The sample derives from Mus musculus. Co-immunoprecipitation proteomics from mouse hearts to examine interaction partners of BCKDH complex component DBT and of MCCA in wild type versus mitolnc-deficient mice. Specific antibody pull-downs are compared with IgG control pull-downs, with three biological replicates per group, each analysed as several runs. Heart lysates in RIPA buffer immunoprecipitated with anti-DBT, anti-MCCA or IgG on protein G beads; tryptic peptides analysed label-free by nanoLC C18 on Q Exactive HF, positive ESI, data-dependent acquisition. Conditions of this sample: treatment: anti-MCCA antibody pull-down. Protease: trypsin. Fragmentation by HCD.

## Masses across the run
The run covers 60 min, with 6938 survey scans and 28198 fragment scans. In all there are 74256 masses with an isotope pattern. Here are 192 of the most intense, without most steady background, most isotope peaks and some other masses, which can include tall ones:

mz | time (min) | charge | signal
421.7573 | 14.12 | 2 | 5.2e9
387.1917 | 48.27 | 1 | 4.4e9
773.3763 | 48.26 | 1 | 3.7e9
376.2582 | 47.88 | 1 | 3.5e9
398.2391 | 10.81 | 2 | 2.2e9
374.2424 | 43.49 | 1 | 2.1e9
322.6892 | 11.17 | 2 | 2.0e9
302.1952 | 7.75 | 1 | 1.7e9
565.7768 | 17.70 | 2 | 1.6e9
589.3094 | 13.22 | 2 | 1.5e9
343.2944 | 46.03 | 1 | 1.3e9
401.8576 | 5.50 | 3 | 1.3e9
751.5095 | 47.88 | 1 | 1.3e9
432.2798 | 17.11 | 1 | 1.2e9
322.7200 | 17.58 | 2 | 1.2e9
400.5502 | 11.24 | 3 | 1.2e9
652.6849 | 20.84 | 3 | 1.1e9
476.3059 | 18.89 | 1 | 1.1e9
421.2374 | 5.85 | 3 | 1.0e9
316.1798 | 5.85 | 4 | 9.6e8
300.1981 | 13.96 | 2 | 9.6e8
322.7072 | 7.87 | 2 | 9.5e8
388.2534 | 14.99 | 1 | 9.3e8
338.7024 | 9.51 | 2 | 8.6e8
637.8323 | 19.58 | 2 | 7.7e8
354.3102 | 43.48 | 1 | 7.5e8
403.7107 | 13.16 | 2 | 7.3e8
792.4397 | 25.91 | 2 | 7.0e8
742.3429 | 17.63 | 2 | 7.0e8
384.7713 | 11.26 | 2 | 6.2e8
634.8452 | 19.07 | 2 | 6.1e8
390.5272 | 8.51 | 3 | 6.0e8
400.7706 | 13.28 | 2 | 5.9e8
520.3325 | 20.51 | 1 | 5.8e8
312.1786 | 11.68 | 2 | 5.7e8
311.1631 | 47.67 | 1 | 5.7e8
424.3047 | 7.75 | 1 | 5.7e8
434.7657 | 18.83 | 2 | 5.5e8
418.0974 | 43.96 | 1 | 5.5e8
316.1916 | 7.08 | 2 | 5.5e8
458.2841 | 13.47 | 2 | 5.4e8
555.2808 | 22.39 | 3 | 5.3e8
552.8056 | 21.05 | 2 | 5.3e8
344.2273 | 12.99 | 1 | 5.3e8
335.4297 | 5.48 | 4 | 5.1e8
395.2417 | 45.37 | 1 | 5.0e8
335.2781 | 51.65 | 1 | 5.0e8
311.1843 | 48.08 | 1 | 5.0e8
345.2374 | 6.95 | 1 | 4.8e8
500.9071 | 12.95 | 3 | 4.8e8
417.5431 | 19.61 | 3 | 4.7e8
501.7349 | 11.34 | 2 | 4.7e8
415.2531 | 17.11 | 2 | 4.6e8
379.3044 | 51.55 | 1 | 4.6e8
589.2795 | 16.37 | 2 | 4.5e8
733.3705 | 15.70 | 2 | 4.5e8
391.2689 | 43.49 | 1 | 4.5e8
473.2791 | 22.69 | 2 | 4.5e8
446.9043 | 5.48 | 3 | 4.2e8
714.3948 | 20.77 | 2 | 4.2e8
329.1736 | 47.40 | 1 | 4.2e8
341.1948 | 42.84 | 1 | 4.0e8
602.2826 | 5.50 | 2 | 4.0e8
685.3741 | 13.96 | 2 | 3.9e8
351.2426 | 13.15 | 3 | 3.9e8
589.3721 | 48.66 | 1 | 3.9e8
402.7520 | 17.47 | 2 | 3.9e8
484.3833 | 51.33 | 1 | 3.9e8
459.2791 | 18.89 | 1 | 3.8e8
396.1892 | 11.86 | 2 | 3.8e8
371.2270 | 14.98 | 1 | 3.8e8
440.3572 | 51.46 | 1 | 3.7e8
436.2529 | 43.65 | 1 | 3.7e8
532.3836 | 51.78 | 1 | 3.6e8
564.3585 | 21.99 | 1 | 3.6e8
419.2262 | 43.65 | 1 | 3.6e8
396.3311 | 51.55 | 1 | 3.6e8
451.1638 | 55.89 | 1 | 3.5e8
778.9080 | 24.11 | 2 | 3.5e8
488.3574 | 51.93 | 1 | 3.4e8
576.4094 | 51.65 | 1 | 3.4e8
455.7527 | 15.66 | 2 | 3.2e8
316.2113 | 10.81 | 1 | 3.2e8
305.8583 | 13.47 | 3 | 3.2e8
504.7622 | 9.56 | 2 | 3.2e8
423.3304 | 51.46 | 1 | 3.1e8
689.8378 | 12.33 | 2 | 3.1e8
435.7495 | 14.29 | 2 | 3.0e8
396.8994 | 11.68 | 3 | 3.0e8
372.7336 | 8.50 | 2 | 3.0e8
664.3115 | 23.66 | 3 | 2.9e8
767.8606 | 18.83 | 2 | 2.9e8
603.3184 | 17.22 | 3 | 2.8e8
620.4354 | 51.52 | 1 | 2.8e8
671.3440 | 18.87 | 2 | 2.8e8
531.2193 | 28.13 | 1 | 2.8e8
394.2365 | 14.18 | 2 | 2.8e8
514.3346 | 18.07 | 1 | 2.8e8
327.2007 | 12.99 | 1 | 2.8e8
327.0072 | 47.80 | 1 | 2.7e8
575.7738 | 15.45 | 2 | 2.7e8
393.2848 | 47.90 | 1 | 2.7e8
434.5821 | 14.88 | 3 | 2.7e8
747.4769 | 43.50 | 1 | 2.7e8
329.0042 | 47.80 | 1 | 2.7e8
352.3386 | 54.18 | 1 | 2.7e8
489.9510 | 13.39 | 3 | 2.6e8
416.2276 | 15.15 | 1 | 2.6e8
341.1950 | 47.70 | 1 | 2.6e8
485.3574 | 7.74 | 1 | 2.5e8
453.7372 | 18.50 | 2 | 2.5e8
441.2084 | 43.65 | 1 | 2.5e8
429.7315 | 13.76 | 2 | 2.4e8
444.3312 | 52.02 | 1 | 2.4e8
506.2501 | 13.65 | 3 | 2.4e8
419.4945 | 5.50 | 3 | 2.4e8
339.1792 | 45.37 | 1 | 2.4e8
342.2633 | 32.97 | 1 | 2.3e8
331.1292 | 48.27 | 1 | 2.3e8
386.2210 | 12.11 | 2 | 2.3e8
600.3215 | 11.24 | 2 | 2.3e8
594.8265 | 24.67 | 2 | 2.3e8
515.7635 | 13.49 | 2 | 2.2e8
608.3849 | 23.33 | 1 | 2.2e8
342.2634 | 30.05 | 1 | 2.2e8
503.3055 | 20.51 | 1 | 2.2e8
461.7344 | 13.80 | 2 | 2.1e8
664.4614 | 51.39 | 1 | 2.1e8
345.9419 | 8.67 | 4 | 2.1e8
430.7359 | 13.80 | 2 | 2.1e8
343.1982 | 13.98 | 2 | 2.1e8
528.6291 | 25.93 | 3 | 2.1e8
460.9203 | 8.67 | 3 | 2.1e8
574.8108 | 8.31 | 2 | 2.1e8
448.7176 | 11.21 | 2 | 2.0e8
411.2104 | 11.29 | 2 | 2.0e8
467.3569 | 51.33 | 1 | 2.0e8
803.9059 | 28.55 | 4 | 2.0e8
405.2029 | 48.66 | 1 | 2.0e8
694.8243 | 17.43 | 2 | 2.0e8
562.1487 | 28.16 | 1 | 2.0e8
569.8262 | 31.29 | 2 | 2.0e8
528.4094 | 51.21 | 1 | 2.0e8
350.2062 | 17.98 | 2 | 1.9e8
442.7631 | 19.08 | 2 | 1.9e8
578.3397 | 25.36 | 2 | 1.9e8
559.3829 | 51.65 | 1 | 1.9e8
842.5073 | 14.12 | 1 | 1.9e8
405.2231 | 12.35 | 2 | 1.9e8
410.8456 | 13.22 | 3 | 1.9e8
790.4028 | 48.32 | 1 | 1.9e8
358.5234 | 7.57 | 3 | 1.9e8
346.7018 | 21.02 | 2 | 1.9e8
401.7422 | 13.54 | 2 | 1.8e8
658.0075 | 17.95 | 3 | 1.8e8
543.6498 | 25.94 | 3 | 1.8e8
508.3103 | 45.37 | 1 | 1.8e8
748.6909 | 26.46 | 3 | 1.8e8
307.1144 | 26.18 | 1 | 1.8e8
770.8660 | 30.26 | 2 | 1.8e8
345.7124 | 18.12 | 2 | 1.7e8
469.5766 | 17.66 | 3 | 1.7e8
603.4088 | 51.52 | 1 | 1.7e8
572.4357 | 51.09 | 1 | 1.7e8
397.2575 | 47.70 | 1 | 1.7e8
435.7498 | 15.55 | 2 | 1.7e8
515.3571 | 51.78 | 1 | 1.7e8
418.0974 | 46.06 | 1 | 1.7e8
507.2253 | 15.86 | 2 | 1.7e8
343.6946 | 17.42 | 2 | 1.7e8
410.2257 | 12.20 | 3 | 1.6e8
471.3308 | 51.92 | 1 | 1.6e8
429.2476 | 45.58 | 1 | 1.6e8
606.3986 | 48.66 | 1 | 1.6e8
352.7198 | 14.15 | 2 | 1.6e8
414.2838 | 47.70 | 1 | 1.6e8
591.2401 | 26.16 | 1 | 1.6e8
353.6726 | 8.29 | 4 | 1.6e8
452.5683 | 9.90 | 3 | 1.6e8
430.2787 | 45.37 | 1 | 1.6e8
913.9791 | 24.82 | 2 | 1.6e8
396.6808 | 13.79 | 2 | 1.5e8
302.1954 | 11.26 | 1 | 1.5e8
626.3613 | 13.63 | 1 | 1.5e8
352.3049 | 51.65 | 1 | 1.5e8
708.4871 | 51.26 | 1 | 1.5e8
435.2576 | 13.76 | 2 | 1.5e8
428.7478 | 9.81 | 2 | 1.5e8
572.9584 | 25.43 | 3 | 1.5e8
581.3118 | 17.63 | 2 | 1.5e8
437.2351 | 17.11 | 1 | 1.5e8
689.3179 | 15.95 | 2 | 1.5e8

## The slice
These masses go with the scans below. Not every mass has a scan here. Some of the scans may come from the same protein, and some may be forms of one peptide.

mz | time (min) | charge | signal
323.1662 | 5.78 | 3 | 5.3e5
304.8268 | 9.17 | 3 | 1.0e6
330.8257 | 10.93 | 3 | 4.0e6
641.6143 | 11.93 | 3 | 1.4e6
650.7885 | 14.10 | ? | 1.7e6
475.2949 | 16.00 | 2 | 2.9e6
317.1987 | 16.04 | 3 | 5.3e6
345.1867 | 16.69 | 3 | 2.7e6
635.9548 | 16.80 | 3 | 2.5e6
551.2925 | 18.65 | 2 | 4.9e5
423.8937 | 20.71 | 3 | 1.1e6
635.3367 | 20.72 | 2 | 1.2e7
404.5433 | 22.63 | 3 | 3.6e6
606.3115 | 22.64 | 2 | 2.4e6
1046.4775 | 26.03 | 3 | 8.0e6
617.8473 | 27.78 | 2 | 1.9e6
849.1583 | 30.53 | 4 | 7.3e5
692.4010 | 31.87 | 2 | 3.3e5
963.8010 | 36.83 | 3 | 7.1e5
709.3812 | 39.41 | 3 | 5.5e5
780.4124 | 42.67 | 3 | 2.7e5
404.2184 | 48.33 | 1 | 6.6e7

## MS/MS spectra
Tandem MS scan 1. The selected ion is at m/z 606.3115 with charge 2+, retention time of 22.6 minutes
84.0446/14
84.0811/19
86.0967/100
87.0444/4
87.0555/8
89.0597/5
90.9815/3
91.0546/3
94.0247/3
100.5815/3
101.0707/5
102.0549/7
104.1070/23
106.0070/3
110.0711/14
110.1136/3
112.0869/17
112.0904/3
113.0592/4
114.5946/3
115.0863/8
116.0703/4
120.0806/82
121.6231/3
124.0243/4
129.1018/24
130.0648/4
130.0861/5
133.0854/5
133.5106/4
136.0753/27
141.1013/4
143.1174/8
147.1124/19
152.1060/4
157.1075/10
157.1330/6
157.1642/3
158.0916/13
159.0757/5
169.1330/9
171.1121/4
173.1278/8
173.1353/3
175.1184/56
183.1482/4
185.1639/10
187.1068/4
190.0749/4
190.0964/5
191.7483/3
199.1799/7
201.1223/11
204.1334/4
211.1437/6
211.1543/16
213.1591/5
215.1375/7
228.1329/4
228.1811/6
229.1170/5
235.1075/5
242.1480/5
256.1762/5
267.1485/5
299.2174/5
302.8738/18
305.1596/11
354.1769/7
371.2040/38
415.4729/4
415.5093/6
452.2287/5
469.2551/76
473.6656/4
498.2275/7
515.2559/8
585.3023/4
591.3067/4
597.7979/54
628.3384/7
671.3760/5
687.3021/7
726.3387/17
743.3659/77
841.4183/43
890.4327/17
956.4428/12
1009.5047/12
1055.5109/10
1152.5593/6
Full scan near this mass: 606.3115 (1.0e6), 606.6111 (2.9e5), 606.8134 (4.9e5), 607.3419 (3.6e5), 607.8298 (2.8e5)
Annotation: [(175.1184, "y1+ +R"), (469.2551, "y3+ +FF"), (841.4183, "y7+"), (956.4428, "y8+ +D"), (1055.5109, "y9+ +V"), (256.1762, "b2+ +RV"), (371.2040, "b3+ +D"), (515.2559, "b5+ +GS"), (628.3384, "b6+ +I"), (743.3659, "b7+ +D"), (890.4327, "b8+ +F"), (157.1075, "y1-H2O+"), (158.0916, "y1-NH3+"), (305.1596, "y2-NH3+"), (452.2287, "y3-NH3+"), (354.1769, "b3-NH3+"), (498.2275, "b5-NH3+"), (726.3387, "b7-NH3+"), (228.1811, "a2+"), (597.7979, "precursor-NH3++"), (173.1278, "int(SI-CO)"), (201.1223, "int(SI)"), (229.1170, "int(ID)"), (86.0967, "imm L/I"), (112.0869, "imm R-NH3"), (120.0806, "imm F")]
Best match: RVDGSIDFFR (confident, 99%)
Source protein: Ficolin-1 (Fcn1, O70165)

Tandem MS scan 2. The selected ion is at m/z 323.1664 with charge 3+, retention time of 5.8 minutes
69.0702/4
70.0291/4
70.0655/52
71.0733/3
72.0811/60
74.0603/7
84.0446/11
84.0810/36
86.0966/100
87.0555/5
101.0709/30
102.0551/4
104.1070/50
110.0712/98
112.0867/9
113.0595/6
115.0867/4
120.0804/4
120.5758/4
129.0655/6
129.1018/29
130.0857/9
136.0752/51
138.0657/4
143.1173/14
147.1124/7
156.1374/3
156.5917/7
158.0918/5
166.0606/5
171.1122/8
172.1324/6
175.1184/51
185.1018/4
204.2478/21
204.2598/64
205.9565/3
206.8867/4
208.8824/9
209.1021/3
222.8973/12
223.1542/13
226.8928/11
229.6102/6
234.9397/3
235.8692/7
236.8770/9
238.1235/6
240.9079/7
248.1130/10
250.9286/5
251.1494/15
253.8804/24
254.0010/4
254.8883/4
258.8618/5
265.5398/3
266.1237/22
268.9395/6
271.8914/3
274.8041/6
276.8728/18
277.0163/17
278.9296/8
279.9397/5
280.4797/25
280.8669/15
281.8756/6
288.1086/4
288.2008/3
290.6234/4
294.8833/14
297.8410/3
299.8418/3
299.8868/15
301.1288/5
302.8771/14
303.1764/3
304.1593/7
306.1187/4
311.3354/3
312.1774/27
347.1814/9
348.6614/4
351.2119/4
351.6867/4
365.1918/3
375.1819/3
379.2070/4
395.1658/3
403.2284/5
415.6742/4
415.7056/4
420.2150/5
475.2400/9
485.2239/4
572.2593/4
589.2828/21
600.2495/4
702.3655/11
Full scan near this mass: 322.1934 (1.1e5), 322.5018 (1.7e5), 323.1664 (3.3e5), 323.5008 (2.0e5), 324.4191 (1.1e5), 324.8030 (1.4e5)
Annotation: [(175.1184, "y1+ +R"), (312.1774, "y2+ +H"), (156.5917, "y2++"), (475.2400, "y3+ +Y"), (238.1235, "y3++"), (589.2828, "y4+ +N"), (702.3655, "y5+ +L"), (351.6867, "y5++"), (420.2150, "y6++ +H"), (280.4797, "y6+++"), (304.1593, "y7+++ +A"), (129.0655, "b2+ +GA"), (266.1237, "b3+ +H"), (379.2070, "b4+ +L"), (158.0918, "y1-NH3+"), (229.6102, "y3-NH3++"), (572.2593, "y4-NH3+"), (248.1130, "b3-H2O+"), (101.0709, "a2+"), (351.2119, "a4+"), (365.1918, "int(HLN)"), (86.0966, "imm L/I"), (87.0555, "imm N"), (110.0712, "imm H"), (112.0867, "imm R-NH3"), (136.0752, "imm Y")]
Best match: GAHLNYHR (confident, 99%)
Source protein: Mitochondrial nicotinamide adenine dinucleotide transporter SLC25A51 (Slc25a51, Q5HZI9)

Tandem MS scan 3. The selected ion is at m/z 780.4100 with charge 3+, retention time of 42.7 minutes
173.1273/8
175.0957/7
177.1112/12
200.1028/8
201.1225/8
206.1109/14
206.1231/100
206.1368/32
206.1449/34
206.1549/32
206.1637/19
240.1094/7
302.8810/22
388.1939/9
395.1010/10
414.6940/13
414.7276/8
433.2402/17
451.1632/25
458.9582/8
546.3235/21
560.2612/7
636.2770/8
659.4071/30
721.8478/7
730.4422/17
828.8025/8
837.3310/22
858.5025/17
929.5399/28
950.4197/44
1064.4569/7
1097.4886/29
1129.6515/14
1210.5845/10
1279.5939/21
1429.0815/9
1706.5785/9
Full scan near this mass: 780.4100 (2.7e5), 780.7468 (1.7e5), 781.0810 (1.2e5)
Annotation: none
Best match: no confident match

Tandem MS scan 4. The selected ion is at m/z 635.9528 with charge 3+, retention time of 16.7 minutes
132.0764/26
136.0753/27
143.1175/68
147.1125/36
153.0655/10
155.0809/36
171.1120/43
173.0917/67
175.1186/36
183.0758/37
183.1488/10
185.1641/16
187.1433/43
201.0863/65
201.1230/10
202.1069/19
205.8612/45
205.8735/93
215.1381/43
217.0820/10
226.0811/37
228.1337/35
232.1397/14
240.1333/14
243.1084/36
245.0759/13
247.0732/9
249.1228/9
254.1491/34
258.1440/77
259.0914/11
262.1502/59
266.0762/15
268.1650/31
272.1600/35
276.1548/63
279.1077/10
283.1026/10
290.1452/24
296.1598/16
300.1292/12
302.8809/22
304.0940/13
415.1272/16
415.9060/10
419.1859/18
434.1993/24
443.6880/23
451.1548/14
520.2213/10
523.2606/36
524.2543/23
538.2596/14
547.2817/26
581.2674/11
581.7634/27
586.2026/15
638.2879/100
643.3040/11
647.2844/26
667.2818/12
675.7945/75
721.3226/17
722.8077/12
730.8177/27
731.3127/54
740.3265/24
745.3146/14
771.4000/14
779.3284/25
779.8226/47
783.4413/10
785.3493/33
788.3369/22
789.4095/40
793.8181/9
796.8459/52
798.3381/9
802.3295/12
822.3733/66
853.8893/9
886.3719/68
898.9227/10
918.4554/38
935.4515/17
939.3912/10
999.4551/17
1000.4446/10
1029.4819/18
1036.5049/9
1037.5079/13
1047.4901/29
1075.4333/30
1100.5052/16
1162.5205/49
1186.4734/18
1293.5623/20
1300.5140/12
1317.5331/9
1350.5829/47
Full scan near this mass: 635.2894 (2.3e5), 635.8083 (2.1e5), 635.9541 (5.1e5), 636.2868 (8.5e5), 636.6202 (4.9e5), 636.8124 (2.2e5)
Annotation: [(147.1125, "y1+ +K"), (276.1548, "y2+ +E"), (547.2817, "y4+ +RD"), (789.4095, "y6+ +LE"), (918.4554, "y7+ +E"), (1047.4901, "y8+ +E"), (524.2543, "y8++"), (1162.5205, "y9+ +D"), (581.7634, "y9++"), (1293.5623, "y10+ +M"), (647.2844, "y10++"), (1350.5829, "y11+ +G"), (675.7945, "y11++"), (796.8459, "y13++ +NQ"), (201.0863, "b2+ +EA"), (258.1440, "y2-H2O+"), (771.4000, "y6-H2O+"), (1029.4819, "y8-H2O+"), (667.2818, "y11-NH3++"), (730.8177, "y12-H2O++"), (731.3127, "y12-NH3++"), (788.3369, "y13-NH3++"), (183.0758, "b2-H2O+"), (296.1598, "b3-H2O+"), (538.2596, "b5-H2O+"), (173.0917, "a2+"), (300.1292, "int(NQG)"), (304.0940, "int(GMD)")]
Best match: EAINQGMDEELERDEK (confident, 99%)
Source protein: Pyruvate dehydrogenase E1 component subunit beta, mitochondrial (Pdhb, Q9D051)

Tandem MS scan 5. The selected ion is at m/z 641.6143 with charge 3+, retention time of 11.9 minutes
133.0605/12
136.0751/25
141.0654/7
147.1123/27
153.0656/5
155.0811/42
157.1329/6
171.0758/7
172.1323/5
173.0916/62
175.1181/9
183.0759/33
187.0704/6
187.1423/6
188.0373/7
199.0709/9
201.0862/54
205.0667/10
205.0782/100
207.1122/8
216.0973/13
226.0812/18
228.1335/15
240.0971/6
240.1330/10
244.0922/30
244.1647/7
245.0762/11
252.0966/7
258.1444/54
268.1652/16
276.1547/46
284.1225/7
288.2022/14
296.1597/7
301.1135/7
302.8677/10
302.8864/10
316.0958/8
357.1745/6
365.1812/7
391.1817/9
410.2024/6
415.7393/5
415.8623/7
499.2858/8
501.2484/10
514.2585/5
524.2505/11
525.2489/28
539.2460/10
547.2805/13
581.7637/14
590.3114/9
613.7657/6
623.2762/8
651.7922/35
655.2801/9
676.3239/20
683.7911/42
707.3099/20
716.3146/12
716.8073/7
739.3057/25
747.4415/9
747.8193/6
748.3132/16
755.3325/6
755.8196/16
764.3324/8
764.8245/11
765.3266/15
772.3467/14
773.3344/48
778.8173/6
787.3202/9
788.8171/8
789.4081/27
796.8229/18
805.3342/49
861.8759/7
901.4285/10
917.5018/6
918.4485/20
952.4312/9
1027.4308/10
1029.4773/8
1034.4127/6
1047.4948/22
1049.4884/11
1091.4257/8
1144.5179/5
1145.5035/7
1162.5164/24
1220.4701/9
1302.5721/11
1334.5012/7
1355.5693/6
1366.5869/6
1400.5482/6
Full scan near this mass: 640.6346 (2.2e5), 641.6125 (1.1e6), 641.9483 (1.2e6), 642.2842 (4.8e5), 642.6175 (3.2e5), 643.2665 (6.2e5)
Against scan 4, the neutral mass is about 16.98 Da heavier. The peaks in common include that scan's y2+, y4+, y6+, y7+, y8+, y8++, y9+ and y9++. Shifted by that mass, divided by the ion's charge: that scan's y13++ to 805.3342.
Annotation: [(147.1123, "y1+ +K"), (276.1547, "y2+ +E"), (391.1817, "y3+ +D"), (547.2805, "y4+ +R"), (676.3239, "y5+ +E"), (789.4081, "y6+ +L"), (918.4485, "y7+ +E"), (1047.4948, "y8+ +E"), (524.2505, "y8++"), (1162.5164, "y9+ +D"), (581.7637, "y9++"), (655.2801, "y10++ +M[+15.9949]"), (1366.5869, "y11+ +G"), (683.7911, "y11++"), (748.3132, "y12++ +Q[+0.9840]"), (805.3342, "y13++ +N"), (861.8759, "y14++ +I"), (201.0862, "b2+ +EA"), (258.1444, "y2-H2O+"), (901.4285, "y7-NH3+"), (1029.4773, "y8-H2O+"), (1144.5179, "y9-H2O+"), (1302.5721, "y11-CH4SO+"), (651.7922, "y11-CH4SO++"), (716.3146, "y12-CH4SO++"), (739.3057, "y12-H2O++"), (773.3344, "y13-CH4SO++"), (796.8229, "y13-NH3++"), (183.0759, "b2-H2O+"), (296.1597, "b3-H2O+"), (410.2024, "b4-H2O+"), (539.2460, "b5-H2O+"), (173.0916, "a2+"), (187.0704, "int(Q[+0.9840]G)"), (216.0973, "int(NQ[+0.9840]-CO)"), (228.1335, "int(IN)"), (244.0922, "int(NQ[+0.9840])"), (245.0762, "int(DE)"), (301.1135, "int(NQ[+0.9840]G)"), (357.1745, "int(INQ[+0.9840])"), (514.2585, "int(LERD)")]
Best match: EAINQ[+0.9840]GM[+15.9949]DEELERDEK (fairly confident, 95%) or EAIN[+0.9840]QGM[+15.9949]DEELERDEK (doubtful, 5%)
The site of the modification is ambiguous.
Source protein: Pyruvate dehydrogenase E1 component subunit beta, mitochondrial (Pdhb, Q9D051)

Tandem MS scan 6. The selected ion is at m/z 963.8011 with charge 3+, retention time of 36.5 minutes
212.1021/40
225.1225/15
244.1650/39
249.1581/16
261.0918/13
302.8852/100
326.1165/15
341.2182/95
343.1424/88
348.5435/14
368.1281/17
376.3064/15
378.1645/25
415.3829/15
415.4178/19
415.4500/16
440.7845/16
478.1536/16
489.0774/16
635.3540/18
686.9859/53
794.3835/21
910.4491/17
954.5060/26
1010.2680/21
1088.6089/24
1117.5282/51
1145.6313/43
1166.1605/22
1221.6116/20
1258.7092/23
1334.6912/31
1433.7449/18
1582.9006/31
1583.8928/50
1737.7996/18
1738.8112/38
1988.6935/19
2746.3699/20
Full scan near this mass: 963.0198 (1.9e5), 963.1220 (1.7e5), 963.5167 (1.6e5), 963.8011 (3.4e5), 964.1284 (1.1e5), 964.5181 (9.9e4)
Annotation: [(794.3835, "y6+"), (1117.5282, "y9+ +PPE"), (1737.7996, "y14+"), (378.1645, "b3+ +VDY"), (1738.8112, "y14+ iso1")]
Best match: VDYILSVM[+15.9949]NVPNFDFPPEFYEHAK isolated at M+2 (tentative, 55%)
Source protein: Guanine nucleotide-binding protein G(s) subunit alpha isoforms XLas (Gnas, Q6R0H7), if the peptide is right

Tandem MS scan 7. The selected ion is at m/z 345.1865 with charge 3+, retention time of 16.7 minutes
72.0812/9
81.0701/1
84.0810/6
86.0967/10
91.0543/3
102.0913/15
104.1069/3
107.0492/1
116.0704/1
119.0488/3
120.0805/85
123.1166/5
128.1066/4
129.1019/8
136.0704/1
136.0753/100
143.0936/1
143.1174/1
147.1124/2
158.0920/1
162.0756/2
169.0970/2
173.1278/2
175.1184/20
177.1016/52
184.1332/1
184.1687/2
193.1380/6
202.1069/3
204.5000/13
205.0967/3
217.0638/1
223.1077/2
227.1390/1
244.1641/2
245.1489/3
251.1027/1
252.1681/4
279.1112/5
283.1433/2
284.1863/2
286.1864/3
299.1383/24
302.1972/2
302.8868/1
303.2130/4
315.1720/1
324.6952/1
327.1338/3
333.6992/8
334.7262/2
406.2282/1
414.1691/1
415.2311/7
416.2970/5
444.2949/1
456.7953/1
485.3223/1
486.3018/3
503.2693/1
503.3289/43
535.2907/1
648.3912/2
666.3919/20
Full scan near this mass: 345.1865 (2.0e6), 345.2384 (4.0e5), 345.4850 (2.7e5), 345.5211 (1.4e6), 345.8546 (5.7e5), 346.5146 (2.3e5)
Annotation: [(175.1184, "y1+ +R"), (303.2130, "y2+ +K"), (416.2970, "y3+ +L"), (503.3289, "y4+ +S"), (252.1681, "y4++"), (666.3919, "y5+ +Y"), (333.6992, "y5++"), (415.2311, "y6++ +Y"), (205.0967, "b2+ +GF"), (158.0920, "y1-NH3+"), (286.1864, "y2-NH3+"), (485.3223, "y4-H2O+"), (486.3018, "y4-NH3+"), (324.6952, "y5-H2O++"), (406.2282, "y6-H2O++"), (177.1016, "a2+"), (223.1077, "int(YS-CO)"), (251.1027, "int(YS)"), (299.1383, "int(YY-CO)"), (327.1338, "int(YY)"), (84.0810, "imm K-NH3"), (86.0967, "imm L/I"), (120.0805, "imm F"), (136.0753, "imm Y")]
Best match: GFYYSLKR (confident, 99%)
Source protein: Microfibril-associated glycoprotein 4 (Mfap4, Q9D1H9)

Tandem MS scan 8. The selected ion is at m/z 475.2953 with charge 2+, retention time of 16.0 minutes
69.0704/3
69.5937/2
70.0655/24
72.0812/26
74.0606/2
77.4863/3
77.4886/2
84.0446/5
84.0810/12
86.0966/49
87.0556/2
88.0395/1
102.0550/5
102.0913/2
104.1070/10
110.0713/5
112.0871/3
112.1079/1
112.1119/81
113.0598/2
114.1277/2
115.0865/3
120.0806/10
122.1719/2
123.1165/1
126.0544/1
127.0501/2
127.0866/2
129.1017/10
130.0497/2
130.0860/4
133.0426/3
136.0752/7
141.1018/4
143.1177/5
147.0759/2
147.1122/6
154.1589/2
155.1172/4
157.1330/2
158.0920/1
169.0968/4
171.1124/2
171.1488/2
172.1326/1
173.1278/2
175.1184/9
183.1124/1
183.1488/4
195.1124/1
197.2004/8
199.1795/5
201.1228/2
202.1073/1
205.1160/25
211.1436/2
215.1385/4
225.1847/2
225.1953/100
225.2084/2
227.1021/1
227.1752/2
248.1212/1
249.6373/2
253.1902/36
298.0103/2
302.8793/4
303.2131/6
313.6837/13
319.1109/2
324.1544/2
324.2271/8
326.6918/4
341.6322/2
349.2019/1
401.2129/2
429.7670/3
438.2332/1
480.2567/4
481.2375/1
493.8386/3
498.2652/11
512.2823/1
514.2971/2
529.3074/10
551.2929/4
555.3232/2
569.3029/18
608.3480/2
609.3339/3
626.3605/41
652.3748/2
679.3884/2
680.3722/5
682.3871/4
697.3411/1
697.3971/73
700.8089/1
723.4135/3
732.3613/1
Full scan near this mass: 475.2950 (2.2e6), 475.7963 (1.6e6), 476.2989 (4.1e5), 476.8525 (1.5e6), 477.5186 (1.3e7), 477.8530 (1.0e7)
Annotation: [(147.1122, "y1+ +K"), (303.2131, "y2+ +R"), (529.3074, "y4+ +EP"), (626.3605, "y5+ +P"), (313.6837, "y5++"), (723.4135, "y6+ +P"), (227.1752, "b2+ +IL"), (324.2271, "b3+ +P"), (129.1017, "y1-H2O+"), (130.0860, "y1-NH3+"), (512.2823, "y4-NH3+"), (608.3480, "y5-H2O+"), (609.3339, "y5-NH3+"), (199.1795, "a2+"), (324.1544, "int(PPE)"), (480.2567, "int(PEPR)"), (70.0655, "imm P"), (84.0446, "imm E-H2O"), (84.0810, "imm K-NH3"), (86.0966, "imm L/I"), (102.0550, "imm E"), (112.0871, "imm R-NH3")]
Best match: ILPPEPRK (fairly confident, 95%)
Source protein: Capping protein inhibiting regulator of actin like (Cracdl, E9Q3M9)

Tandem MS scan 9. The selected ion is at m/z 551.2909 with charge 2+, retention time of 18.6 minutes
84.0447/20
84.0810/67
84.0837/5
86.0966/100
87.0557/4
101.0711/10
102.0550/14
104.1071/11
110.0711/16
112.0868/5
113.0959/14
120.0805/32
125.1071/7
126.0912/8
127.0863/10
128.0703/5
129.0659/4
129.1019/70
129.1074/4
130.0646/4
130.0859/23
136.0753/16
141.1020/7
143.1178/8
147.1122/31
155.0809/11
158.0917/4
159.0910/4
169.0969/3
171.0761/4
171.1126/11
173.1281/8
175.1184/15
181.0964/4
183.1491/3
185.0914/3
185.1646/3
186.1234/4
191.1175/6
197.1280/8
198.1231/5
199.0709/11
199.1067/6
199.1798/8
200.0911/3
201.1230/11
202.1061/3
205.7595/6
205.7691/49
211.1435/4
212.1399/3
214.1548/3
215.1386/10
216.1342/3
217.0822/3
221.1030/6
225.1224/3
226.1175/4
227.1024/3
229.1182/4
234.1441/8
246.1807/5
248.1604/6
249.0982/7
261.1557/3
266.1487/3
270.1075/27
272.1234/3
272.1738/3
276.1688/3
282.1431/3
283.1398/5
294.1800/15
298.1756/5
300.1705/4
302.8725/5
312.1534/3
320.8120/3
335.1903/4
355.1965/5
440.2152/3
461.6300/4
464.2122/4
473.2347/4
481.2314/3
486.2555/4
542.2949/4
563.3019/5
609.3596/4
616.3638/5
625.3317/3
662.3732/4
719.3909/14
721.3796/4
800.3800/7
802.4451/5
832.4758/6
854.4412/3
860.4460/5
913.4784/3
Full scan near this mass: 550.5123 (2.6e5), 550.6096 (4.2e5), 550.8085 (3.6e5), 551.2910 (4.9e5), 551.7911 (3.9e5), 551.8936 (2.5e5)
Annotation: [(147.1122, "y1+ +K"), (234.1441, "y2+ +S"), (335.1903, "y3+ +T"), (563.3019, "y5+ +DL"), (662.3732, "y6+ +V"), (719.3909, "y7+ +G"), (832.4758, "y8+ +L"), (155.0809, "b2+ +[+26.0157]-AG"), (270.1075, "b3+ +D"), (440.2152, "b5+ +LG"), (129.1019, "y1-H2O+"), (130.0859, "y1-NH3+"), (216.1342, "y2-H2O+"), (127.0863, "a2+"), (272.1234, "int(GVD)"), (84.0810, "imm K-NH3"), (86.0966, "imm L/I")]
Best match: [+26.0157]-AGDLGVDLTSK (fairly confident, 85%)
Source protein: Electron transfer flavoprotein subunit beta (Etfb, Q9DCW4)

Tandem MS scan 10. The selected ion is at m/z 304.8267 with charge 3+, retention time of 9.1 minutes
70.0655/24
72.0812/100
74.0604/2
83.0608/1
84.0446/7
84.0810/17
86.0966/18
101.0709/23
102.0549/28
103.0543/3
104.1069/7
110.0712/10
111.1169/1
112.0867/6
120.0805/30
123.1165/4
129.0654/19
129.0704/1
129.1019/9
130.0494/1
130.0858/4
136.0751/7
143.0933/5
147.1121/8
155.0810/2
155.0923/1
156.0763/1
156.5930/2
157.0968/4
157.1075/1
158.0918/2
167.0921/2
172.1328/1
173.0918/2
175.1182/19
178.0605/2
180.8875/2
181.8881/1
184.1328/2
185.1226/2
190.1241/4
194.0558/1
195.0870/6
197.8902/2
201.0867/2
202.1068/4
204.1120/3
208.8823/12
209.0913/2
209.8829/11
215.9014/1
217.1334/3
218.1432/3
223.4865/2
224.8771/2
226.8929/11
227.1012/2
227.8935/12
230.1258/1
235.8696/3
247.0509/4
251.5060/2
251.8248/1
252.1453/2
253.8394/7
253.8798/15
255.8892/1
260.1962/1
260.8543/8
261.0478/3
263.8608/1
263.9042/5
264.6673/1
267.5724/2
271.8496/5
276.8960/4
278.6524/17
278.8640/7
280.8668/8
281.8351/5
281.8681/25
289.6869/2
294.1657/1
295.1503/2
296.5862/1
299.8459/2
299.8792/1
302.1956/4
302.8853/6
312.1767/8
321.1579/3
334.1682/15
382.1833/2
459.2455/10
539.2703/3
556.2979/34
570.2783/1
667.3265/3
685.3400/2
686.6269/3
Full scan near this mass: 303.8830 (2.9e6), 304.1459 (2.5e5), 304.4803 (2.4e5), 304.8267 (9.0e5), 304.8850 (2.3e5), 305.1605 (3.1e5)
Annotation: [(175.1182, "y1+ +R"), (312.1767, "y2+ +H"), (156.5930, "y2++"), (459.2455, "y3+ +F"), (230.1258, "y3++"), (556.2979, "y4+ +P"), (278.6524, "y4++"), (685.3400, "y5+ +E"), (157.0968, "b2+ +VG"), (157.1075, "y1-H2O+"), (158.0918, "y1-NH3+"), (294.1657, "y2-H2O+"), (295.1503, "y2-NH3+"), (539.2703, "y4-NH3+"), (667.3265, "y5-H2O+"), (334.1682, "y5-H2O++"), (129.1019, "a2+"), (101.0709, "int(GA-CO)"), (129.0654, "int(GA)"), (173.0918, "int(AE-CO)"), (201.0867, "int(AE)"), (209.0913, "int(EP-H2O)"), (227.1012, "int(EP)"), (382.1833, "int(PFH)"), (70.0655, "imm P"), (72.0812, "imm V"), (84.0446, "imm E-H2O"), (102.0549, "imm E"), (110.0712, "imm H"), (112.0867, "imm R-NH3"), (120.0805, "imm F")]
Best match: VGAEPFHR (confident, 99%)
Source protein: Serine dehydratase-like (Sdsl, Q8R238)

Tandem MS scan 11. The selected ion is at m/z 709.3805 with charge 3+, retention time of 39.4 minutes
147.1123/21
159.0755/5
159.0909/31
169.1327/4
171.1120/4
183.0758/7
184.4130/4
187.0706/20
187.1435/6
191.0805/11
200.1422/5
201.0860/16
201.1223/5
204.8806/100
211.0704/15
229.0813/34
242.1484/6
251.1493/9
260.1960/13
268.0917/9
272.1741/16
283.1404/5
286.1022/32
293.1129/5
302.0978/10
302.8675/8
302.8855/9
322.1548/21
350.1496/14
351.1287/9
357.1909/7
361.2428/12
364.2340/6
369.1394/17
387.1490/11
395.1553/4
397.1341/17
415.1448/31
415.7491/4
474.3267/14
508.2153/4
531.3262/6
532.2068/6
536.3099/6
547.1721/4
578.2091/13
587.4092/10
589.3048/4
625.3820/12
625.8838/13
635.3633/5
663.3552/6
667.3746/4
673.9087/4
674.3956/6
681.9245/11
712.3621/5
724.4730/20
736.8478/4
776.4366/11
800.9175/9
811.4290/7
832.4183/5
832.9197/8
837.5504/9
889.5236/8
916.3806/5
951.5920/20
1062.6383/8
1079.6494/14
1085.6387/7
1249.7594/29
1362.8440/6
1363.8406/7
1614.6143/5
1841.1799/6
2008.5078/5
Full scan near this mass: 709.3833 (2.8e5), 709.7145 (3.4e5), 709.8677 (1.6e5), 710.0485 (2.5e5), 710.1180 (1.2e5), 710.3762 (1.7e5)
Annotation: [(147.1123, "y1+ +K"), (260.1960, "y2+ +L"), (361.2428, "y3+ +T"), (474.3267, "y4+ +L"), (587.4092, "y5+ +L"), (724.4730, "y6+ +H"), (837.5504, "y7+ +L"), (951.5920, "y8+ +N"), (1079.6494, "y9+ +Q"), (1249.7594, "y11+ +GL"), (625.3820, "y11++"), (1362.8440, "y12+ +L"), (681.9245, "y12++"), (229.0813, "b2+ +[+42.0106]-AD"), (286.1022, "b3+ +G"), (415.1448, "b4+ +E"), (578.2091, "b5+ +Y"), (531.3262, "y9-H2O++"), (211.0704, "b2-H2O+"), (268.0917, "b3-H2O+"), (397.1341, "b4-H2O+"), (916.3806, "b8-H2O+"), (201.0860, "a2+"), (387.1490, "a4+"), (159.0755, "int(GE-CO)"), (171.1120, "int(LG)"), (187.0706, "int(GE)"), (242.1484, "int(LQ)"), (251.1493, "int(LH)"), (293.1129, "int(EY)"), (302.0978, "int(DGE)"), (322.1548, "int(YW-CO)"), (350.1496, "int(YW)"), (357.1909, "int(WLG)"), (364.2340, "int(LHL)"), (159.0909, "imm W"), (625.8838, "y11++ iso1"), (1363.8406, "y12+ iso1")]
Best match: [+42.0106]-ADGEYWLGLQNLHLLTLK (fairly confident, 85%)
Source protein: Microfibril-associated glycoprotein 4 (Mfap4, Q9D1H9)

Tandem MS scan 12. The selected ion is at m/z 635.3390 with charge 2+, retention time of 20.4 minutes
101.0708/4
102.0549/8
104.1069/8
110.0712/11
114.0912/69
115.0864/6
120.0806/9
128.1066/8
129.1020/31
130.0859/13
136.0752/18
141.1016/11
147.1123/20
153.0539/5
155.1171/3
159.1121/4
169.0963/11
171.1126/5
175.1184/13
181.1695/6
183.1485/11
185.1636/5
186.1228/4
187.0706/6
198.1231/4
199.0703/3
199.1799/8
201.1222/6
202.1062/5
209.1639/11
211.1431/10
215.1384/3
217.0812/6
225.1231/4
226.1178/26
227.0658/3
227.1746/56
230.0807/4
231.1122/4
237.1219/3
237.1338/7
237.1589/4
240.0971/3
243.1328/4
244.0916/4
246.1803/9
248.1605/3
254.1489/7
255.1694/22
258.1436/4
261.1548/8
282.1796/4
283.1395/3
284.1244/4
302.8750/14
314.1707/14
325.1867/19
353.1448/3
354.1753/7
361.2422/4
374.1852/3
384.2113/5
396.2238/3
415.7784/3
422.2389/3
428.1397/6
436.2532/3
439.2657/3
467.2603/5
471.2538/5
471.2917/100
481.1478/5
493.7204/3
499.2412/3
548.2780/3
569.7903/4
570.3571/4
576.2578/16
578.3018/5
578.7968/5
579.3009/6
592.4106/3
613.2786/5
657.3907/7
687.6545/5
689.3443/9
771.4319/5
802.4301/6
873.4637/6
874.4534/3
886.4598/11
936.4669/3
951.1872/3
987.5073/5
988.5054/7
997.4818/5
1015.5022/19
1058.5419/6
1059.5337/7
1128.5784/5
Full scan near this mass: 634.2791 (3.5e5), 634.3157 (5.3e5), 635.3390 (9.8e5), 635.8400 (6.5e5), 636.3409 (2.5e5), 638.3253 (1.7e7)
Annotation: [(147.1123, "y1+ +K"), (246.1803, "y2+ +V"), (471.2917, "y4+ +PQ"), (570.3571, "y5+ +V"), (657.3907, "y6+ +S"), (771.4319, "y7+ +N"), (886.4598, "y8+ +D"), (1015.5022, "y9+ +E"), (1128.5784, "y10+ +L"), (255.1694, "b2+ +[+42.0106]-VL"), (384.2113, "b3+ +E"), (499.2412, "b4+ +D"), (613.2786, "b5+ +N"), (129.1020, "y1-H2O+"), (130.0859, "y1-NH3+"), (237.1589, "b2-H2O+"), (114.0912, "a1+"), (227.1746, "a2+"), (325.1867, "int(VPQ)"), (101.0708, "imm Q"), (102.0549, "imm E")]
Best match: [+42.0106]-VLEDNSVPQVK (fairly confident, 85%)
Source protein: Pyruvate dehydrogenase E1 component subunit beta, mitochondrial (Pdhb, Q9D051)

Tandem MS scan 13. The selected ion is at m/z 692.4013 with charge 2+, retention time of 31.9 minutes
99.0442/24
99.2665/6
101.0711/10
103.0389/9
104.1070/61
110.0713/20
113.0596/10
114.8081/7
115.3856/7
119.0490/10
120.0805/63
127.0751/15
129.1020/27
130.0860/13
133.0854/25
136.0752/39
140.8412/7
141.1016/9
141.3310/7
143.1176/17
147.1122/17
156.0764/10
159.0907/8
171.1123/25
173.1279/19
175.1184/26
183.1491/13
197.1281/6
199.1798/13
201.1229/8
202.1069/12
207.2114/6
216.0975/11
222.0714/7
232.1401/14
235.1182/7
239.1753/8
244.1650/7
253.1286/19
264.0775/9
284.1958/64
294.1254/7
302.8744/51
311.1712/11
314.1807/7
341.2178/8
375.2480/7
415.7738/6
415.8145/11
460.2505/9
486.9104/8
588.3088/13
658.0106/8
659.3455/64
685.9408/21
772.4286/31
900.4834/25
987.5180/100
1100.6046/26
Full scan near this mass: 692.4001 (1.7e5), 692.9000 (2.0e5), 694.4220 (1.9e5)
Annotation: [(175.1184, "y1+ +R"), (232.1401, "y2+ +G"), (460.2505, "y4+ +EV"), (588.3088, "y5+ +Q"), (659.3455, "y6+ +A"), (772.4286, "y7+ +I"), (900.4834, "y8+ +Q"), (987.5180, "y9+ +S"), (1100.6046, "y10+ +I"), (171.1123, "b2+ +GL"), (284.1958, "b3+ +L"), (314.1807, "y3-NH3+"), (143.1176, "a2+"), (101.0711, "imm Q")]
Best match: GLLISQIAQEVGR (confident, 99%)
Source protein: GTPase Era, mitochondrial (Eral1, Q9CZU4)

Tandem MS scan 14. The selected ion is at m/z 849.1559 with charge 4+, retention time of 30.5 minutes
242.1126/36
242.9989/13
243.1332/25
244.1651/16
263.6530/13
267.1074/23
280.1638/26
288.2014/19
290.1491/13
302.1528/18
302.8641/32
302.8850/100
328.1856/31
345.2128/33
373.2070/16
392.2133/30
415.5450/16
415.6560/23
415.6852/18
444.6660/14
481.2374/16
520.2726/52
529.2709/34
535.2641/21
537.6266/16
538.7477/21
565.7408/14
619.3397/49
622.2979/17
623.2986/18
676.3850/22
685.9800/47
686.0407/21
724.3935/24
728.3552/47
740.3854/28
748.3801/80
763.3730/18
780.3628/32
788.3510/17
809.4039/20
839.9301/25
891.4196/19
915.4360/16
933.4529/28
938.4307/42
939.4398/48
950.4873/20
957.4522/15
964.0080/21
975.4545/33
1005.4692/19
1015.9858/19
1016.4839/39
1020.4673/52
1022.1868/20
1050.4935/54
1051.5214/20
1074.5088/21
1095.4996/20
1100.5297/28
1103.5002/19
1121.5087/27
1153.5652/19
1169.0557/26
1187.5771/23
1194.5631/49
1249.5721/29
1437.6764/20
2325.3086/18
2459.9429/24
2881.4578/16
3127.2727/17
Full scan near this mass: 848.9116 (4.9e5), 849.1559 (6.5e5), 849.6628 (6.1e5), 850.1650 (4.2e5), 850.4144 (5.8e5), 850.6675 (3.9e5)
Annotation: [(392.2133, "y4+"), (520.2726, "y5+ +Q"), (619.3397, "y6+ +V"), (748.3801, "y7+ +E"), (933.4529, "y9+ +GQ"), (1194.5631, "y12+ +SSS"), (780.3628, "y15++ +HEV"), (1015.9858, "y19++"), (728.3552, "b6+"), (891.4196, "b7+ +Y"), (1020.4673, "b8+ +E"), (1121.5087, "b9+ +T"), (1249.5721, "b10+ +Q"), (1050.4935, "b17++"), (1103.5002, "b9-H2O+"), (1016.4839, "y19++ iso1")]
Best match: KDIENQYETQITQIEHEVSSSGQEVQSSAK isolated at M+1 (leaning, 80%) or KDIENQYETQITQ[+0.9840]IEHEVSSSGQEVQSSAK (doubtful, 5%)
Either deamidation, or the instrument picked a heavier isotope.
Source protein: Keratin, type I cytoskeletal 9 (KRT9, P35527, Homo sapiens) (or a close relative), a common contaminant

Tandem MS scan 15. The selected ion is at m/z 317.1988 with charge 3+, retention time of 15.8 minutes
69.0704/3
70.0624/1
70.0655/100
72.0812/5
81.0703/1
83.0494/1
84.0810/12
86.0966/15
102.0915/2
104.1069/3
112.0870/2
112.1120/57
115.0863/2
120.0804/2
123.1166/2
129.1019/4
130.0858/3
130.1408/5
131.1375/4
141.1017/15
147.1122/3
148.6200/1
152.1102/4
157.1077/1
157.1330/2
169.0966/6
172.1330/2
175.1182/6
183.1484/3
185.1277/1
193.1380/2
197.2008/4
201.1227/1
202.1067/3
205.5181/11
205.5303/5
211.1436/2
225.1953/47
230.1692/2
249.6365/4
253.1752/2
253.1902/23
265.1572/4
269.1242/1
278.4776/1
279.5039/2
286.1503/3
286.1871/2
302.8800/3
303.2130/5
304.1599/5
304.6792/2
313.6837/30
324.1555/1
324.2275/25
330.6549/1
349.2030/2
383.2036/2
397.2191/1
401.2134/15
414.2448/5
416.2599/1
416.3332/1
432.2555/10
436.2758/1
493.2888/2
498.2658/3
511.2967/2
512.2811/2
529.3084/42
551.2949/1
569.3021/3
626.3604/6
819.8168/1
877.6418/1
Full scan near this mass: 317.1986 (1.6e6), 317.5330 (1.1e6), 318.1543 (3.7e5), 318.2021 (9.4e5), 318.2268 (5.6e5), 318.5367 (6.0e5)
Annotation: [(147.1122, "y1+ +K"), (303.2130, "y2+ +R"), (152.1102, "y2++"), (432.2555, "y3+ +E"), (529.3084, "y4+ +P"), (265.1572, "y4++"), (626.3604, "y5+ +P"), (313.6837, "y5++"), (279.5039, "y7+++ +LP"), (324.2275, "b3+ +ILP"), (129.1019, "y1-H2O+"), (130.0858, "y1-NH3+"), (286.1871, "y2-NH3+"), (414.2448, "y3-H2O+"), (511.2967, "y4-H2O+"), (512.2811, "y4-NH3+"), (304.6792, "y5-H2O++"), (183.1484, "int(LP-CO)"), (211.1436, "int(LP)"), (286.1503, "int(ER)"), (324.1555, "int(PPE)"), (383.2036, "int(PER)"), (70.0655, "imm P"), (84.0810, "imm K-NH3"), (86.0966, "imm L/I"), (112.0870, "imm R-NH3")]
Best match: ILPPPERK (tentative, 40%) or ILPPEPRK (doubtful, 35%)
These differ by one swap of neighbours.

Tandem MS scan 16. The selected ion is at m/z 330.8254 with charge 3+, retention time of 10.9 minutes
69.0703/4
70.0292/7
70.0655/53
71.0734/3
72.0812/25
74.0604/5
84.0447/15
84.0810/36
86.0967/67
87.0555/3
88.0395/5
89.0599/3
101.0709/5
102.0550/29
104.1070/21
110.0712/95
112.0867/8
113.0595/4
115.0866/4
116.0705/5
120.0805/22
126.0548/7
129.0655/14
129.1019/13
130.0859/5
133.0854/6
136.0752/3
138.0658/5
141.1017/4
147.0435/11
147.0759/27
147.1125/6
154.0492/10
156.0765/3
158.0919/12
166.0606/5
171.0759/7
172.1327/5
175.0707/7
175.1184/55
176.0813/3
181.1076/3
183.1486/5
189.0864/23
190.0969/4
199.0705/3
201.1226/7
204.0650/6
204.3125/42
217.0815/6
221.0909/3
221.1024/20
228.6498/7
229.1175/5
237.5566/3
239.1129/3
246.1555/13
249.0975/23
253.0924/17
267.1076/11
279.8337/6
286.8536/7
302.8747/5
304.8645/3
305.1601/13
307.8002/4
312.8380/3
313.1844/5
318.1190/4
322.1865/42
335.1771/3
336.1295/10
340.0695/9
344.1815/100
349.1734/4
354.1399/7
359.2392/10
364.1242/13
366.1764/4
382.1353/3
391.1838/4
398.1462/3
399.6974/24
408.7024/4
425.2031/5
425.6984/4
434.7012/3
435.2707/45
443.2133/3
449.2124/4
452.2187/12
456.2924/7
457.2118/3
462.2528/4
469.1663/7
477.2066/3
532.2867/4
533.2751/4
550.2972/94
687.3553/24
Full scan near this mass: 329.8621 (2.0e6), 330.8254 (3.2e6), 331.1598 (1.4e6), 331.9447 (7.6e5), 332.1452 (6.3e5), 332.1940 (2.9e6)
Annotation: [(175.1184, "y1+ +R"), (246.1555, "y2+ +A"), (359.2392, "y3+ +L"), (456.2924, "y4+ +P"), (228.6498, "y4++"), (687.3553, "y6+ +C[+57.0215]A"), (344.1815, "y6++"), (452.2187, "y8++ +TD"), (189.0864, "b2+ +ST"), (158.0919, "y1-NH3+"), (443.2133, "y8-H2O++"), (171.0759, "b2-H2O+"), (70.0655, "imm P"), (74.0604, "imm T"), (86.0967, "imm L/I"), (88.0395, "imm D"), (112.0867, "imm R-NH3")]
Best match: STDC[+57.0215]APLAR (confident, 99%)
Source protein: Scm-like with four MBT domains protein 1 (Sfmbt1, Q9JMD1)

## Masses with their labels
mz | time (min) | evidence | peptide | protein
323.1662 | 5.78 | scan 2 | GAHLNYHR | Slc25a51
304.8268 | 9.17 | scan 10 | VGAEPFHR | Sdsl
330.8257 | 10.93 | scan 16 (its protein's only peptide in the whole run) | STDC[+57.0215]APLAR | Sfmbt1 (rests on one peptide)
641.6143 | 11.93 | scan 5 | EAINQ[+0.9840]GM[+15.9949]DEELERDEK (site uncertain) | Pdhb
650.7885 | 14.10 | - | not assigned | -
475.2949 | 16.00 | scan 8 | ILPPEPRK | Cracdl
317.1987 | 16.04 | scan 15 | ILPPPERK (only a guess) | -
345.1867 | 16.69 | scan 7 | GFYYSLKR | Mfap4
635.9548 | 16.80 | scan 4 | EAINQGMDEELERDEK | Pdhb
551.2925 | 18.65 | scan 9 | [+26.0157]-AGDLGVDLTSK | Etfb
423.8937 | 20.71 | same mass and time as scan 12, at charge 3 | [+42.0106]-VLEDNSVPQVK | Pdhb
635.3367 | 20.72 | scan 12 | [+42.0106]-VLEDNSVPQVK | Pdhb
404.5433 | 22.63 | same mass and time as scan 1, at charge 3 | RVDGSIDFFR | Fcn1
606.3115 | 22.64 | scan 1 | RVDGSIDFFR | Fcn1
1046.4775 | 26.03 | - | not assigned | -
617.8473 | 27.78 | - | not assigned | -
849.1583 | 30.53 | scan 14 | KDIENQYETQITQIEHEVSSSGQEVQSSAK isolated at M+1 (uncertain) | KRT9 of Homo sapiens (or a close relative), a contaminant
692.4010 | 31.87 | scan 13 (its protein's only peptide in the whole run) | GLLISQIAQEVGR | Eral1 (rests on one peptide)
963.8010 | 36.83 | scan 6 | VDYILSVM[+15.9949]NVPNFDFPPEFYEHAK isolated at M+2 (uncertain) | Gnas, if the peptide is right
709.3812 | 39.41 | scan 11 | [+42.0106]-ADGEYWLGLQNLHLLTLK | Mfap4
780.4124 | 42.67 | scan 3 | not assigned | -
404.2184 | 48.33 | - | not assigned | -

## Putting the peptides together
- Scans 4, 5 and 12: 2 peptides of Pyruvate dehydrogenase E1 component subunit beta, mitochondrial (Pdhb, Q9D051). These scans cover residues 37-52 and 337-347 of its 359 residues.
- Scans 7 and 11: 2 peptides of Microfibril-associated glycoprotein 4 (Mfap4, Q9D1H9). These scans cover residues 108-125 and 242-249 of its 257 residues.